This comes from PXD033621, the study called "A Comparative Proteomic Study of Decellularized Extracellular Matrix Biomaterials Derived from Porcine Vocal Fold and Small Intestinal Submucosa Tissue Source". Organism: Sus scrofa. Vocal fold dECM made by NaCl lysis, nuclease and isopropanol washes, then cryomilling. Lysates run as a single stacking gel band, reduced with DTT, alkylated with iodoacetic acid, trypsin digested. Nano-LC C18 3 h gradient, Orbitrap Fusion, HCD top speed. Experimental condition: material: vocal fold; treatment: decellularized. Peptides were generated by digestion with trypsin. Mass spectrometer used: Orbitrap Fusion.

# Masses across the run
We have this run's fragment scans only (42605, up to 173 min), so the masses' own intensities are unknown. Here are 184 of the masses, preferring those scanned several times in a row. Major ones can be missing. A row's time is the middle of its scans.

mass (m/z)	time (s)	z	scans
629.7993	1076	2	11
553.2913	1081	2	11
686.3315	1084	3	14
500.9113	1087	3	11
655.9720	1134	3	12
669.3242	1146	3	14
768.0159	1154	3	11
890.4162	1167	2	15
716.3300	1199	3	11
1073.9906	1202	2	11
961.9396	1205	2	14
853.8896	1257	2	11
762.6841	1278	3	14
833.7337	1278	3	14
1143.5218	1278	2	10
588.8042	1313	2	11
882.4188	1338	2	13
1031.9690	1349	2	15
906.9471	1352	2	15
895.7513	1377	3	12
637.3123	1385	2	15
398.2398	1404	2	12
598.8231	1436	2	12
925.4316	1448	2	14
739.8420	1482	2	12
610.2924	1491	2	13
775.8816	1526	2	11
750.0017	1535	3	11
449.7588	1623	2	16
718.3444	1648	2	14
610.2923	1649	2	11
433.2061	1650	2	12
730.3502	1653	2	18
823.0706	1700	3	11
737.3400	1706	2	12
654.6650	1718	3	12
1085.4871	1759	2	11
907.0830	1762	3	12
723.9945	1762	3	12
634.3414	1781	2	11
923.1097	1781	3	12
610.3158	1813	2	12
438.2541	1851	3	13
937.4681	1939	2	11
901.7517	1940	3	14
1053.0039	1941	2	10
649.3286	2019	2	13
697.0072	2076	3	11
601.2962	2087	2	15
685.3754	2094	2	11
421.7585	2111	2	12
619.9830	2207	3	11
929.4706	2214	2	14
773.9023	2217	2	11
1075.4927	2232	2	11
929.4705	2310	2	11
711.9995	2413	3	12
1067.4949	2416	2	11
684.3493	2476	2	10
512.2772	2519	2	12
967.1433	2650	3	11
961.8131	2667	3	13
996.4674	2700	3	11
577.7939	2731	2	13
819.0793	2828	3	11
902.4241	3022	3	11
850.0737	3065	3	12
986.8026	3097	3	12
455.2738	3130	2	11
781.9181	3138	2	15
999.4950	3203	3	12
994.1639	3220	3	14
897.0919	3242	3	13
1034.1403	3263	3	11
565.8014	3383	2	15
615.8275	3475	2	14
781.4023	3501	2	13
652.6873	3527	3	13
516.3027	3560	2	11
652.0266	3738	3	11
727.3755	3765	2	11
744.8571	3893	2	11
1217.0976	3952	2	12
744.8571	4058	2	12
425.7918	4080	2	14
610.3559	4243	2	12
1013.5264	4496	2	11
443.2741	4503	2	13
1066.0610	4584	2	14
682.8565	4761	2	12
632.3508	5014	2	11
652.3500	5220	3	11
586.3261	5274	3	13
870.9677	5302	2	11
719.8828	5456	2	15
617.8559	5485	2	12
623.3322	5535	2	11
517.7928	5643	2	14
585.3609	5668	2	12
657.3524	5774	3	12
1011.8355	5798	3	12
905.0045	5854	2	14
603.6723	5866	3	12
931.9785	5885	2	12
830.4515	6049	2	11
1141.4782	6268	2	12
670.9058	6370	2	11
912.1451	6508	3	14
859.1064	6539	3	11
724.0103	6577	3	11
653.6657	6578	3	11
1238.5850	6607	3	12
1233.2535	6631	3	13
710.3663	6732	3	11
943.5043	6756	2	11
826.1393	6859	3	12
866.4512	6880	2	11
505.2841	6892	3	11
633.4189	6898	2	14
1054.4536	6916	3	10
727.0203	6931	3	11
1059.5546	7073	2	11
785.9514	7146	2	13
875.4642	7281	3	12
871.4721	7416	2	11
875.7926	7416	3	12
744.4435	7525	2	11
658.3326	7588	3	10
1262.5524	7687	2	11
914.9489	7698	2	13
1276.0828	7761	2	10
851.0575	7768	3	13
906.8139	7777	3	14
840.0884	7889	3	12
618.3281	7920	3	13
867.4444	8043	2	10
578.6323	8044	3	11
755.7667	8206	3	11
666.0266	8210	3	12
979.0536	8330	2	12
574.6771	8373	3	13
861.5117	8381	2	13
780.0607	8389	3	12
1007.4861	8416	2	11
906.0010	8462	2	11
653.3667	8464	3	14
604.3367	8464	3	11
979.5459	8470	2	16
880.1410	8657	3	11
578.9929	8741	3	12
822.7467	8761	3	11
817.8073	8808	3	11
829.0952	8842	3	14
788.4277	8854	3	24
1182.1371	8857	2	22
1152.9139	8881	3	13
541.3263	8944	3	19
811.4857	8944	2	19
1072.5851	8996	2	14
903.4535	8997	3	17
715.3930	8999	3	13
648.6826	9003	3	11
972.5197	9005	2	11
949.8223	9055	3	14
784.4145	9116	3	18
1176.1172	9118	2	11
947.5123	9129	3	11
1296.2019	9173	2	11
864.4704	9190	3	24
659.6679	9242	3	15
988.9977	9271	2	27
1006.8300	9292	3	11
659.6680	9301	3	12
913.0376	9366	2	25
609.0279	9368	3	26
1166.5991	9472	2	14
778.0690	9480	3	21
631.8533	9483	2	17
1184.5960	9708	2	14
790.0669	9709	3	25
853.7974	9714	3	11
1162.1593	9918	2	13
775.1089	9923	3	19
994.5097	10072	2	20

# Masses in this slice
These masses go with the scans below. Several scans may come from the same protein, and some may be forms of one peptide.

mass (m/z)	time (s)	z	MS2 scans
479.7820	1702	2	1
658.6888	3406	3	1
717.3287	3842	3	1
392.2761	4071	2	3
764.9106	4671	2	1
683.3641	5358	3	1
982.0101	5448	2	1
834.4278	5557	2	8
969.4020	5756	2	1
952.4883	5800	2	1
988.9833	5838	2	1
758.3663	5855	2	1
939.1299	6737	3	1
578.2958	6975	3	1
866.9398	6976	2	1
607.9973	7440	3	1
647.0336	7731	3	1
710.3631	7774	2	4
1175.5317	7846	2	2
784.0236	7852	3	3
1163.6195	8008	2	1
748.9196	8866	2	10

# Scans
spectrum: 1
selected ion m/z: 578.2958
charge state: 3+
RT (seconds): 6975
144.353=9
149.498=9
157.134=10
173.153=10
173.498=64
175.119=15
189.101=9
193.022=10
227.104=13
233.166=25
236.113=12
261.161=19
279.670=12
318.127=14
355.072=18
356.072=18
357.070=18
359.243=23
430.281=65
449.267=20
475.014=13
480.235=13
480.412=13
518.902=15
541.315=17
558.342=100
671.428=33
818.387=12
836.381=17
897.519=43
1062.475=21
Call: LFMWEEPEIQAALR - 99%
Source protein: mRNA(cytosine(6666)) deaminase (APOBEC2, A0A8D0XF77)
Fragment ions: y1 +R 175.119; y3 +AL 359.243; y4 +A 430.281; y5 +Q 558.342; y5(2+) 279.670; y6 +I 671.428; y8 +PE 897.519; y8(2+) 449.267; b2 +LF 261.161; b6 836.381; b8 +PE 1062.475; y5-NH3 541.315; a2 233.166; int EP 227.104

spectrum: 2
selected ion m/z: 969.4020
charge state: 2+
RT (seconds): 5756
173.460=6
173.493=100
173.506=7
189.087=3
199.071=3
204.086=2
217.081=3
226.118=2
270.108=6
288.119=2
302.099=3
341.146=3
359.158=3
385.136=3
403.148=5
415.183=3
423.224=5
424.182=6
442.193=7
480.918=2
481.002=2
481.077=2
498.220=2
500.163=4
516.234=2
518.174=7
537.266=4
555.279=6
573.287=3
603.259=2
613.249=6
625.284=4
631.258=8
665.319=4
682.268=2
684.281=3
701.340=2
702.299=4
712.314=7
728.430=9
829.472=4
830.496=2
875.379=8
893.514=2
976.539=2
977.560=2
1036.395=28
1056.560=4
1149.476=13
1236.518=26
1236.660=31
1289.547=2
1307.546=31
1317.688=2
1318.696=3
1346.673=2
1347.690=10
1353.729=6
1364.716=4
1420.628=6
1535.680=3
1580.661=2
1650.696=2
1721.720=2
Call: DTADDLASLC[Carboxymethyl]YSSDFEK - 99%
Source protein: Glutathione S-transferase (A0A4X1TEX4)
Fragment ions: y3 +FEK 423.224; y5 +SD 625.284; y6 +S 712.314; y7 +Y 875.379; y8 +C[Carboxymethyl] 1036.395; y9 +L 1149.476; y10 +S 1236.518; y11 +A 1307.546; y12 +L 1420.628; y13 +D 1535.680; y14 +D 1650.696; y15 +A 1721.720; b2 +DT 217.081; b3 +A 288.119; b4 +D 403.148; b5 +D 518.174; b6 +L 631.258; b7 +A 702.299; y11-H2O 1289.547; b2-H2O 199.071; b3-H2O 270.108; b4-H2O 385.136; b5-H2O 500.163; b6-H2O 613.249; b7-H2O 684.281; a2 189.087; a6 603.259; int ADD 302.099; int ADDL 415.183
Likely co-fragmented peptide: DAATTLQPYFTPNGLVTK (2+), giving b4 359.158; b6 573.287; y7 728.430; y11 1236.660; y12 1364.716

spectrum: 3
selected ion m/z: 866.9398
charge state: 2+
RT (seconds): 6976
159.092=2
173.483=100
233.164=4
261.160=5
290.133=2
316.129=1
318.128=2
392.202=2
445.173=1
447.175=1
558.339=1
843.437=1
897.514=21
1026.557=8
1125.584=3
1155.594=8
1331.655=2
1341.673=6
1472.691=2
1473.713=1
The same neutral mass as scan 1, in a different charge state and at about the same time. Recurring here: that scan's b2, y5 and y8.
Call: LFMWEEPEIQAALR - 90%
Source protein: mRNA(cytosine(6666)) deaminase (APOBEC2, A0A8D0XF77)
Fragment ions: y5 558.339; y8 +PEI 897.514; y9 +E 1026.557; y10 +E 1155.594; y11 +W 1341.673; y12 +M 1472.691; b2 +LF 261.160; b3 +M 392.202; a2 233.164; int WEE 445.173; imm W 159.092

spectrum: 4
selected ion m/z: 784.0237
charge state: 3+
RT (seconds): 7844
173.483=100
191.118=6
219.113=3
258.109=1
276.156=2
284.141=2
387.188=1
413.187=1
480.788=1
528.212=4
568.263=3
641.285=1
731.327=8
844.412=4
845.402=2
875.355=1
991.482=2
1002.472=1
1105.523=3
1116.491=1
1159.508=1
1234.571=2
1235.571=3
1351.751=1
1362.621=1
Call: AFEPWEDIQENFLYYEEK - 99%
Source protein: mRNA(cytosine(6666)) deaminase (APOBEC2, A0A8D0XF77)
Fragment ions: y2 +EK 276.156; y4 +YE 568.263; y5 +Y 731.327; y6 +L 844.412; y7 +F 991.482; y8 +N 1105.523; y9 +E 1234.571; y10 +Q 1362.621; b2 +AF 219.113; b7 875.355; b9 +IQ 1116.491; y3-H2O 387.188; a2 191.118; int PWED 528.212; y9+i 1235.571

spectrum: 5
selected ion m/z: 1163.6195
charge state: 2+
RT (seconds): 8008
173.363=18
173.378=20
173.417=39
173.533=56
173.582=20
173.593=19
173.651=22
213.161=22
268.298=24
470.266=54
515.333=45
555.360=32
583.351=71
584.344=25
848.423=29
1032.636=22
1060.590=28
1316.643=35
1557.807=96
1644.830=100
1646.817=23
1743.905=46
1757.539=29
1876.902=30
Call: LVEAGIVSPGDLDLVMSDGLGLR - 90%
Source protein: a variant or close relative of Lambda-crystallin homolog (CRYL1, Q8SQ26)
Fragment ions: y5 515.333; y10 1060.590; y15 1557.807; y16 +S 1644.830; y17 +V 1743.905; b2 +LV 213.161; b5 +EAG 470.266; b6 +I 583.351

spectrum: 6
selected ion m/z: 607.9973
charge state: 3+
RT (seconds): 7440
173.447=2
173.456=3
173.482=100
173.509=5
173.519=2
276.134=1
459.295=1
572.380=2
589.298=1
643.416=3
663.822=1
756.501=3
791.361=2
Call: FQEALSDFQLALAQLK - 90%
Source protein: PB1 domain-containing protein (A0A8D1TUQ0)
Fragment ions: y4 459.295; y5 +L 572.380; y6 +A 643.416; y7 +L 756.501; b2 +FQ 276.134; b5 +EAL 589.298; b7 +SD 791.361

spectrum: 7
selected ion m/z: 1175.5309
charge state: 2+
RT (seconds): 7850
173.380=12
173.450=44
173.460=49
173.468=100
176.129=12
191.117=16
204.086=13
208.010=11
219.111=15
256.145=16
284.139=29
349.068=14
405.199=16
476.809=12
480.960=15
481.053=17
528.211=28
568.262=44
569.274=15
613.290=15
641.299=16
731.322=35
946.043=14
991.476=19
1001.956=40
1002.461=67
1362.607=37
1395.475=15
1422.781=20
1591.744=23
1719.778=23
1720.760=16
Same neutral mass as scan 4, in a different charge state and at about the same time. The peaks in common include scan 4's b2, y4, y5, y7 and y10.
Call: AFEPWEDIQENFLYYEEK - 90%
Source protein: mRNA(cytosine(6666)) deaminase (APOBEC2, A0A8D0XF77)
Fragment ions: y3 +EEK 405.199; y4 +Y 568.262; y5 +Y 731.322; y7 +FL 991.476; y10 +QEN 1362.607; y13 +EDI 1719.778; y15(2+) +PW 1001.956; b2 +AF 219.111; a2 191.117; int PWED 528.211; y15(2+)+i 1002.461

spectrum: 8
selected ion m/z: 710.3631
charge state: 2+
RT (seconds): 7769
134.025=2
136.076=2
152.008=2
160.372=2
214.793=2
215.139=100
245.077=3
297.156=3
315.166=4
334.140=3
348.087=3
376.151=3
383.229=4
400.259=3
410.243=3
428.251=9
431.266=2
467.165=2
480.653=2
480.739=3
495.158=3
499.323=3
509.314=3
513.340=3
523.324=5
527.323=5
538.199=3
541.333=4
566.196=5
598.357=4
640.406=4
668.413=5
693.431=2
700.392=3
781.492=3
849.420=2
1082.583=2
Call: LGGSLIVAFEGC[Carboxymethyl]PV - 90%
Source protein: Destrin (DSTN, P60982)
Fragment ions: y2 +PV 215.139; y3 +C[Carboxymethyl] 376.151; b4 315.166; b5 +L 428.251; b6 +I 541.333; b7 +V 640.406; b4-H2O 297.156; b5-H2O 410.243; b6-H2O 523.324; b8-H2O 693.431; a6 513.340; int FEG 334.140; int EGC[Carboxymethyl] 348.087; int IVAF 431.266

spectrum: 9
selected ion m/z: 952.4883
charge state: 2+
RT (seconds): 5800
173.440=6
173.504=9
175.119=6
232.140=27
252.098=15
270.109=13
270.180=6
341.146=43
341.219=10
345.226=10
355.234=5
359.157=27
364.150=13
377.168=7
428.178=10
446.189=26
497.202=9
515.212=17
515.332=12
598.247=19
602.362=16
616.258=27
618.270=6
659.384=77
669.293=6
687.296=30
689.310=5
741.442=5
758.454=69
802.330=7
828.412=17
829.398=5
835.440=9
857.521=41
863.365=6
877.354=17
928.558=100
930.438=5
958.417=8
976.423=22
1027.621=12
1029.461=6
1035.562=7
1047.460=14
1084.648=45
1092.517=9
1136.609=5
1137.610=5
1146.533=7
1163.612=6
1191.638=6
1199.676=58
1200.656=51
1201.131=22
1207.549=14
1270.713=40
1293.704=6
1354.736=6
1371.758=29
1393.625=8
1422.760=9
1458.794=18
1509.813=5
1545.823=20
Call: [Acetyl]-ASSASSTADGVAVVGSGLIGR - 99%
Source protein: Lambda-crystallin homolog (CRYL1, Q8SQ26)
Fragment ions: y1 +R 175.119; y2 +G 232.140; y3 +I 345.226; y5 +GL 515.332; y6 +S 602.362; y7 +G 659.384; y8 +V 758.454; y9 +V 857.521; y10 +A 928.558; y11 +V 1027.621; y12 +G 1084.648; y13 +D 1199.676; y14 +A 1270.713; y15 +T 1371.758; y16 +S 1458.794; y17 +S 1545.823; b4 359.157; b5 +S 446.189; b10 877.354; b11 +V 976.423; b12 +A 1047.460; b13 +V 1146.533; y15-NH3 1354.736; b3-H2O 270.109; b4-H2O 341.146; b5-H2O 428.178; b6-H2O 515.212; b7-H2O 616.258; b8-H2O 687.296; b9-H2O 802.330; b11-H2O 958.417; int VAV 270.180; int GLIG 341.219
Likely co-fragmented peptide: FTDFWDYTPKPEPSSS (2+), giving b3 364.150; y4 377.168; y8 828.412; y10 1092.517; y11 1207.549; y12 1393.625

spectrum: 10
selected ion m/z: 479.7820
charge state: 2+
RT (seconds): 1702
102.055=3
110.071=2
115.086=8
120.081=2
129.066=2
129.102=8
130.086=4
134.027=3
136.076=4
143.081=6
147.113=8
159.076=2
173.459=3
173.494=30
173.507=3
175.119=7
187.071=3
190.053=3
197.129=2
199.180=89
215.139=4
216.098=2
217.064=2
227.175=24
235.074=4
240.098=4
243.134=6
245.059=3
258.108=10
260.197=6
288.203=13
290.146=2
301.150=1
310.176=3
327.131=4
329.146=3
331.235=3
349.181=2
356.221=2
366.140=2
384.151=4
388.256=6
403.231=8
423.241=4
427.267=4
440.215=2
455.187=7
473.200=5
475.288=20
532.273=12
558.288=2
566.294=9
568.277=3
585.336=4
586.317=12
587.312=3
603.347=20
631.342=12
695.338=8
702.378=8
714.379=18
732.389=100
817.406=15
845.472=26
Call: LLEQSGALK - 99%
Source protein: Lambda-crystallin homolog (CRYL1, Q8SQ26)
Fragment ions: y1 +K 147.113; y2 +L 260.197; y3 +A 331.235; y4 +G 388.256; y5 +S 475.288; y6 +Q 603.347; y7 +E 732.389; y8 +L 845.472; y8(2+) 423.241; b2 +LL 227.175; b3 +E 356.221; y1-H2O 129.102; y1-NH3 130.086; y6-H2O 585.336; y6-NH3 586.317; y7-H2O 714.379; a2 199.180; int GA 129.066; int LE-CO 215.139; int QS 216.098; int EQ-H2O 240.098; int LE 243.134; int EQ 258.108; imm E 102.055

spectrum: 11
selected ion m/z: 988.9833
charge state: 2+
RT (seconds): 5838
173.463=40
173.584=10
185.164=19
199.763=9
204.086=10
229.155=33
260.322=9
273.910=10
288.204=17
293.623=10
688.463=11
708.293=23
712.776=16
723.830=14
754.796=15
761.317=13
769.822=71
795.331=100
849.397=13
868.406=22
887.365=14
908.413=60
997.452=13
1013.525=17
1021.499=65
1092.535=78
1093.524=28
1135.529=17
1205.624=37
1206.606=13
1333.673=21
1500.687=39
Call: GSLGAEEQLALISGC[Carboxymethyl]SDLR - 90%
Source protein: Lambda-crystallin homolog (CRYL1, Q8SQ26)
Fragment ions: y2 +LR 288.204; y6 708.293; y7 +S 795.331; y8 +I 908.413; y9 +L 1021.499; y10 +A 1092.535; y11 +L 1205.624; y12 +Q 1333.673; b9-NH3 868.406

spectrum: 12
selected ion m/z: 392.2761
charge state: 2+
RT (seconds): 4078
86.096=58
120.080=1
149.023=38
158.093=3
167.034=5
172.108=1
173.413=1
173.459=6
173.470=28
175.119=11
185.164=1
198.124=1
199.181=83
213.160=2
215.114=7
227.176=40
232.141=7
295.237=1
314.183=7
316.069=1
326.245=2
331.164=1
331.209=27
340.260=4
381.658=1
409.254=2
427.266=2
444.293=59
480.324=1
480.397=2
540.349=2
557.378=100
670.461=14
Call: LLILVGR - 99%
Source protein: mRNA(cytosine(6666)) deaminase (APOBEC2, A0A8D0XF77)
Fragment ions: y1 +R 175.119; y2 +G 232.141; y3 +V 331.209; y4 +L 444.293; y5 +I 557.378; y6 +L 670.461; b2 +LL 227.176; b3 +I 340.260; y1-NH3 158.093; y2-NH3 215.114; y3-NH3 314.183; y4-NH3 427.266; y5-NH3 540.349; a2 199.181; int LV-CO 185.164; int LV 213.160; int ILV 326.245; imm L/I 86.096

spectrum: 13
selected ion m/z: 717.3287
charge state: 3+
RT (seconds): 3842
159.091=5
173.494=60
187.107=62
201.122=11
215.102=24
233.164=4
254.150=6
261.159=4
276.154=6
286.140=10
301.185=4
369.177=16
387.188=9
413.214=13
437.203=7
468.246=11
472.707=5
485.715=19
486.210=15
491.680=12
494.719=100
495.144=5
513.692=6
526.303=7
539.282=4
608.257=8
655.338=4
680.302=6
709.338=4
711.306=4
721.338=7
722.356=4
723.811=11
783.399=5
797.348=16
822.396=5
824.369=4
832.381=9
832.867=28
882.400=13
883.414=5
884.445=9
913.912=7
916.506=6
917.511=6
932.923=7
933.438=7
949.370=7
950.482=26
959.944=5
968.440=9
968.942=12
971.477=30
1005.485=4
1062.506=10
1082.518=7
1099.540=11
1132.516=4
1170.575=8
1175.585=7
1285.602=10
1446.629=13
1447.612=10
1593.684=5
Call: DVATVAFC[Carboxymethyl]DAQSTQEIHEK - 99%
Source protein: C-terminal-binding protein 1 (CTBP1, A0A4X1T213)
Fragment ions: y2 +EK 276.154; y3 +H 413.214; y4 +I 526.303; y5 +E 655.338; y6 +Q 783.399; y7 +T 884.445; y8 +S 971.477; y9 +Q 1099.540; y10 +A 1170.575; y11 +D 1285.602; y12 +C[Carboxymethyl] 1446.629; y12(2+) 723.811; y13 +F 1593.684; y13(2+) 797.348; y14(2+) +A 832.867; y15(2+) +V 882.400; y16(2+) +T 932.923; y17(2+) +A 968.440; b2 +DV 215.102; b3 +A 286.140; b4 +T 387.188; y9-NH3 1082.518; b4-H2O 369.177; b5-H2O 468.246; b6-H2O 539.282; a2 187.107; int TV 201.122; y17(2+)+i 968.942

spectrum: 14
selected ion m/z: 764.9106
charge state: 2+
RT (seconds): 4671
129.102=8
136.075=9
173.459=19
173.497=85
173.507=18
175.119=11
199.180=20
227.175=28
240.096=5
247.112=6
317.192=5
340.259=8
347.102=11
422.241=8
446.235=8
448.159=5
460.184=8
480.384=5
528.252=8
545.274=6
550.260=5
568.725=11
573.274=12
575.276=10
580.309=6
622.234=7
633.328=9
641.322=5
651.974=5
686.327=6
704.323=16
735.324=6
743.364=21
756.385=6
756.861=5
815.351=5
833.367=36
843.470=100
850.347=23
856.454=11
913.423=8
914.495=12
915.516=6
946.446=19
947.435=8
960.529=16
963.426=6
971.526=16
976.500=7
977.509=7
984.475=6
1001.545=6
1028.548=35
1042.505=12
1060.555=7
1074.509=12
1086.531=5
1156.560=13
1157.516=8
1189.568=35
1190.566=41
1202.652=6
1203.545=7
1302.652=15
Call: LLLC[Carboxymethyl]GGAPLSAATQR - 99%
Source protein: long-chain-fatty-acid--CoA ligase (A0A8D0NE76)
Fragment ions: y1 +R 175.119; y6 633.328; y8 +PL 843.470; y8(2+) 422.241; y9 +A 914.495; y10 +G 971.526; y11 +G 1028.548; y12 +C[Carboxymethyl] 1189.568; y13 +L 1302.652; b2 +LL 227.175; b3 +L 340.259; a2 199.180; int C[Carboxymethyl]GGA 347.102; y12+i 1190.566

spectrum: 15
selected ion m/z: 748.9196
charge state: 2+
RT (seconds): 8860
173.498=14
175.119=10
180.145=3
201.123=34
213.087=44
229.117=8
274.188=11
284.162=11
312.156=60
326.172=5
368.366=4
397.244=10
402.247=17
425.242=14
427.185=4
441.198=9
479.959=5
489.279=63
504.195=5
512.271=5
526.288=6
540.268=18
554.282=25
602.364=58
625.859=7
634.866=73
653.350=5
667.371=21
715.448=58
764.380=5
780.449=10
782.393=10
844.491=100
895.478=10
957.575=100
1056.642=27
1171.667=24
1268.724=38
Call: DLPDVLELISQVR - 99%
Source protein: Signal recognition particle subunit SRP68 (SRP68, F1RW08)
Fragment ions: y1 +R 175.119; y2 +V 274.188; y3 +Q 402.247; y4 +S 489.279; y5 +I 602.364; y6 +L 715.448; y7 +E 844.491; y8 +L 957.575; y9 +V 1056.642; y10 +D 1171.667; y11 +P 1268.724; y11(2+) 634.866; b2 +DL 229.117; b3 +P 326.172; b4 +D 441.198; b5 +V 540.268; b6 +L 653.350; b7 +E 782.393; b8 +L 895.478; y11-H2O(2+) 625.859; b7-H2O 764.380; a2 201.123; a5 512.271; int PD 213.087; int PDV 312.156; int LPDV 425.242; int PDVLE 554.282; int PDVLEL 667.371

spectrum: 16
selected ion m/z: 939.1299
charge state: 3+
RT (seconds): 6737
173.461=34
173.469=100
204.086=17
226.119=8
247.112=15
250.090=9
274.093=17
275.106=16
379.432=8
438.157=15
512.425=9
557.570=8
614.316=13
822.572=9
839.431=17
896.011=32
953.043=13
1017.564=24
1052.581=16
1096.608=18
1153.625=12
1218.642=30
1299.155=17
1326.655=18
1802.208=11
Call: unassigned

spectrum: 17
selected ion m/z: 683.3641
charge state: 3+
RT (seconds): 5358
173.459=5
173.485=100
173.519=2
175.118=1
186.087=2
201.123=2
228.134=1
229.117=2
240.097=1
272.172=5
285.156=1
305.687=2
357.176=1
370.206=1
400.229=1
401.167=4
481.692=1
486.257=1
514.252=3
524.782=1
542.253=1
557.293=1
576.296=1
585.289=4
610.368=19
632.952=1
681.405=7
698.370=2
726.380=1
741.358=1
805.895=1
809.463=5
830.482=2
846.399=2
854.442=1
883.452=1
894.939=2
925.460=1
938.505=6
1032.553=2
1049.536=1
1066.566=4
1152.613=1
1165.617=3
Call: GDLDIALGQVQEQAPLQPR - 99%
Source protein: PB1 domain-containing protein (A0A8D1TUQ0)
Fragment ions: y1 +R 175.118; y2 +P 272.172; y3 +Q 400.229; y5 +PL 610.368; y5(2+) 305.687; y6 +A 681.405; y7 +Q 809.463; y8 +E 938.505; y9 +Q 1066.566; b4 401.167; b5 +I 514.252; b6 +A 585.289; b7 +L 698.370; b9 +GQ 883.452; y9-NH3 1049.536; y9-H2O(2+) 524.782; a5 486.257; a6 557.293; int GQV 285.156; int VQE 357.176; int ALGQ 370.206

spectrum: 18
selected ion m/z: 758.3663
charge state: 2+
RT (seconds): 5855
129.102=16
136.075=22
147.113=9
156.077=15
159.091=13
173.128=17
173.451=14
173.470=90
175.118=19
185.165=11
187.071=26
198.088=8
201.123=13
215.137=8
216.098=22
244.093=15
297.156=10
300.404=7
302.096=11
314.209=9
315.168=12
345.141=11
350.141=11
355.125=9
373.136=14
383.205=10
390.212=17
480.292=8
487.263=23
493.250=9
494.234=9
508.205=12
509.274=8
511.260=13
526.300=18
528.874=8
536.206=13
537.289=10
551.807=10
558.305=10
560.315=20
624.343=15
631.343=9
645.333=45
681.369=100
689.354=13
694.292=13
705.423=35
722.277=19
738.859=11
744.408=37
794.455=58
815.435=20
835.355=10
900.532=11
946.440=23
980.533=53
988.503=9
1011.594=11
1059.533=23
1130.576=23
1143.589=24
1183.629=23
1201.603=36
Call: ADGEYWLGLQNLH - 99%
Source protein: Microfibril-associated glycoprotein 4 (A0A8D1B3P6)
Fragment ions: y1 +H 156.077; y3 +NL 383.205; y4 +Q 511.260; y5 +L 624.343; y6 +G 681.369; y7 +L 794.455; y8 +W 980.533; y9 +Y 1143.589; b2 +AD 187.071; b3 +G 244.093; b4 +E 373.136; b5 +Y 536.206; b6 +W 722.277; b7 +L 835.355; y4-H2O 493.250; y4-NH3 494.234; b4-H2O 355.125; a3 216.098; a4 345.141; a5 508.205; int DGE 302.096; imm Y 136.075; imm W 159.091

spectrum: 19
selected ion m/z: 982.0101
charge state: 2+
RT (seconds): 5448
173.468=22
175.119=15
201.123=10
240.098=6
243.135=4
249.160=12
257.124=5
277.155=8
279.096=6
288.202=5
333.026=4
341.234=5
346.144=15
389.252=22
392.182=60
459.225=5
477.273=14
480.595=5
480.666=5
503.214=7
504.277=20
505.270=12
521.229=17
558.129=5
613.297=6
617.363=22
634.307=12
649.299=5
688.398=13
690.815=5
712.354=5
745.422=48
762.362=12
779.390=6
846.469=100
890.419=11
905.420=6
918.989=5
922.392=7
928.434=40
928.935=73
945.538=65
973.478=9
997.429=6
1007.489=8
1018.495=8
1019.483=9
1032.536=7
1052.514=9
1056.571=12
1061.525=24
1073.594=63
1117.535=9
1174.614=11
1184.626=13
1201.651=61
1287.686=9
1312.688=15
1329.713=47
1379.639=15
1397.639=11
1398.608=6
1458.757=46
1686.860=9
Call: LYDIEQQQVTGALDTIR - 99%
Source protein: Lambda-crystallin homolog (CRYL1, Q8SQ26)
Fragment ions: y1 +R 175.119; y2 +I 288.202; y3 +T 389.252; y4 +D 504.277; y5 +L 617.363; y6 +A 688.398; y7 +G 745.422; y8 +T 846.469; y9 +V 945.538; y10 +Q 1073.594; y11 +Q 1201.651; y12 +Q 1329.713; y13 +E 1458.757; y15 +DI 1686.860; b2 +LY 277.155; b3 +D 392.182; b4 +I 505.270; b5 +E 634.307; b6 +Q 762.362; b7 +Q 890.419; b8 +Q 1018.495; b9 +V 1117.535; y10-NH3 1056.571; y11-NH3 1184.626; y12-NH3 1312.688; a2 249.160; a4 477.273; int VT 201.123; int IE 243.135; int QQ 257.124; int YD 279.096

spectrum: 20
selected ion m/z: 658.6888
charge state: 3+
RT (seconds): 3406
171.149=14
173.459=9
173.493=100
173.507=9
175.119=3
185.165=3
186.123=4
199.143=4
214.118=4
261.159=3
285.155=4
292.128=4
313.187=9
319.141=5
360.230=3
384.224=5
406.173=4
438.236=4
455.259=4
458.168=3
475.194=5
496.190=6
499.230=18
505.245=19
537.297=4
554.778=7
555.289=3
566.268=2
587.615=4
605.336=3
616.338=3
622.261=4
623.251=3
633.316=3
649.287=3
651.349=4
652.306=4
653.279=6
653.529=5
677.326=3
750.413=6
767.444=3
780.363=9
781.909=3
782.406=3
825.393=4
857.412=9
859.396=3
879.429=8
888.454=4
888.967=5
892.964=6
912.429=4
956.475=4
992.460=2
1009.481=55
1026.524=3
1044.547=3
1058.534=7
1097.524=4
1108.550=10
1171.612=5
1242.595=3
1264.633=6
Call: VVNVANLGVVPSGQDNVHR - 99%
Source protein: AP-3 complex subunit beta (AP3B1, F1S2G1)
Fragment ions: y1 +R 175.119; y7 825.393; y8 +S 912.429; y9 +P 1009.481; y9(2+) 505.245; y10 +V 1108.550; y10(2+) 554.778; y12 +GV 1264.633; y15(2+) +ANL 781.909; y17(2+) +NV 888.454; b2 +VV 199.143; b3 +N 313.187; b8 767.444; y9-NH3 992.460; b8-NH3 750.413; a2 171.149; int NVA 285.155; int VNVA 384.224; y15(2+)+i 782.406

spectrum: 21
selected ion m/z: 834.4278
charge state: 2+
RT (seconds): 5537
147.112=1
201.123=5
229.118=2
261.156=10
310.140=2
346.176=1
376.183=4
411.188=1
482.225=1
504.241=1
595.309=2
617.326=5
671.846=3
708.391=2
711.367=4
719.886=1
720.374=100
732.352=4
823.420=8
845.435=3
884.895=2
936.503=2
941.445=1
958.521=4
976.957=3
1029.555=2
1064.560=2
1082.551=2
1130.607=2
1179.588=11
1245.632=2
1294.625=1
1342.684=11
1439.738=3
Call: unknown

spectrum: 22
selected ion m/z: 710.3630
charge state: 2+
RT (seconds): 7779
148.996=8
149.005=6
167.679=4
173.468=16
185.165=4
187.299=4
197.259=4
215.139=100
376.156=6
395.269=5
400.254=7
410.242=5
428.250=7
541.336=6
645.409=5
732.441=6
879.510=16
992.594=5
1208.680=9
The same precursor as scan 8 and at about the same time. The peaks in common include scan 8's b5, b6, y2 and y3.
Call: LGGSLIVAFEGC[Carboxymethyl]PV - 90%
Source protein: Destrin (DSTN, P60982)
Fragment ions: y2 +PV 215.139; y3 +C[Carboxymethyl] 376.156; b5 428.250; b6 +I 541.336; b5-H2O 410.242; a5 400.254

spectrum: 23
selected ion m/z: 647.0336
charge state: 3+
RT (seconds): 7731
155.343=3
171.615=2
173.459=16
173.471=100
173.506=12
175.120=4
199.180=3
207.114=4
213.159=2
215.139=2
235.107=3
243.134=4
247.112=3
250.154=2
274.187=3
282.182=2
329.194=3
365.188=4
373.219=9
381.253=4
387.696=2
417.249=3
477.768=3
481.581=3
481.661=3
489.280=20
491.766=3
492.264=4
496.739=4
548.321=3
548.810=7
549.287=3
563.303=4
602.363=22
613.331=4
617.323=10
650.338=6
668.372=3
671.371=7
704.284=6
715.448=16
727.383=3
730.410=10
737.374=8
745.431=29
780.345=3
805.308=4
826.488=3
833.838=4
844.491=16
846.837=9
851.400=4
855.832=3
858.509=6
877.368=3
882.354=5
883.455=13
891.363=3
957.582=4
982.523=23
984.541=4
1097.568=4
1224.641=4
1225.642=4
Compared with scan 15, this peptide measures about 442.25 Da heavier. The peaks in common include scan 15's y1, y2, y4, y5, y6, y7 and y8. Moved by the same mass: scan 15's b2 to 671.371 (b6 here), b4 to 883.455 (b8 here), b5 to 982.523 (b9 here), b7 to 1224.641 (b11 here).
Call: NSLKDLPDVLELISQVR - 99%
Source protein: Signal recognition particle subunit SRP68 (SRP68, F1RW08)
Fragment ions: y1 +R 175.120; y2 +V 274.187; y4 +SQ 489.280; y5 +I 602.363; y6 +L 715.448; y7 +E 844.491; y8 +L 957.582; b6 671.371; b8 +PD 883.455; b9 +V 982.523; b9(2+) 491.766; b11 +LE 1224.641; y7-H2O 826.488; b9(2+)+i 492.264; b11+i 1225.642

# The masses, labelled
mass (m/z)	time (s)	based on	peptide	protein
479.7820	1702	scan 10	LLEQSGALK	CRYL1
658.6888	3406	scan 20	VVNVANLGVVPSGQDNVHR	AP3B1
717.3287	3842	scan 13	DVATVAFC[Carboxymethyl]DAQSTQEIHEK	CTBP1
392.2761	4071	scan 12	LLILVGR	APOBEC2
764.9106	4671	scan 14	LLLC[Carboxymethyl]GGAPLSAATQR	long-chain-fatty-acid--CoA ligase (A0A8D0NE76)
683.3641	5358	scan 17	GDLDIALGQVQEQAPLQPR	PB1 domain-containing protein (A0A8D1TUQ0)
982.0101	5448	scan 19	LYDIEQQQVTGALDTIR	CRYL1
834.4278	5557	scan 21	unknown	-
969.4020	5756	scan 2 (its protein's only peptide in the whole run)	DTADDLASLC[Carboxymethyl]YSSDFEK	Glutathione S-transferase (A0A4X1TEX4) (rests on one peptide)
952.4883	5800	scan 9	[Acetyl]-ASSASSTADGVAVVGSGLIGR	CRYL1
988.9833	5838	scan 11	GSLGAEEQLALISGC[Carboxymethyl]SDLR	CRYL1
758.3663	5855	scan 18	ADGEYWLGLQNLH	Microfibril-associated glycoprotein 4 (A0A8D1B3P6)
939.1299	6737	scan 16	unknown	-
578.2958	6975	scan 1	LFMWEEPEIQAALR	APOBEC2
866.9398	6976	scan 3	LFMWEEPEIQAALR	APOBEC2
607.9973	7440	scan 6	FQEALSDFQLALAQLK	PB1 domain-containing protein (A0A8D1TUQ0)
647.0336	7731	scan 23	NSLKDLPDVLELISQVR	SRP68
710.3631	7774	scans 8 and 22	LGGSLIVAFEGC[Carboxymethyl]PV	DSTN
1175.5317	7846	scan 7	AFEPWEDIQENFLYYEEK	APOBEC2
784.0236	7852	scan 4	AFEPWEDIQENFLYYEEK	APOBEC2
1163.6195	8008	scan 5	LVEAGIVSPGDLDLVMSDGLGLR	a variant or close relative of CRYL1
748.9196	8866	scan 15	DLPDVLELISQVR	SRP68

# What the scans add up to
- Scans 1, 3, 4, 7 and 12: 3 peptides of mRNA(cytosine(6666)) deaminase (APOBEC2, A0A8D0XF77). These scans cover residues 147-167 and 201-218 of its 224 residues.
- Scans 5, 9, 10, 11 and 19: 5 peptides of Lambda-crystallin homolog (CRYL1, Q8SQ26) or of its close relatives.
- Scans 6 and 17: 2 peptides of PB1 domain-containing protein (A0A8D1TUQ0). These scans cover residues 181-196 and 251-269 of its 579 residues.
- Scans 15 and 23: 2 peptides of Signal recognition particle subunit SRP68 (SRP68, F1RW08). These scans cover residues 609-625 of its 730 residues.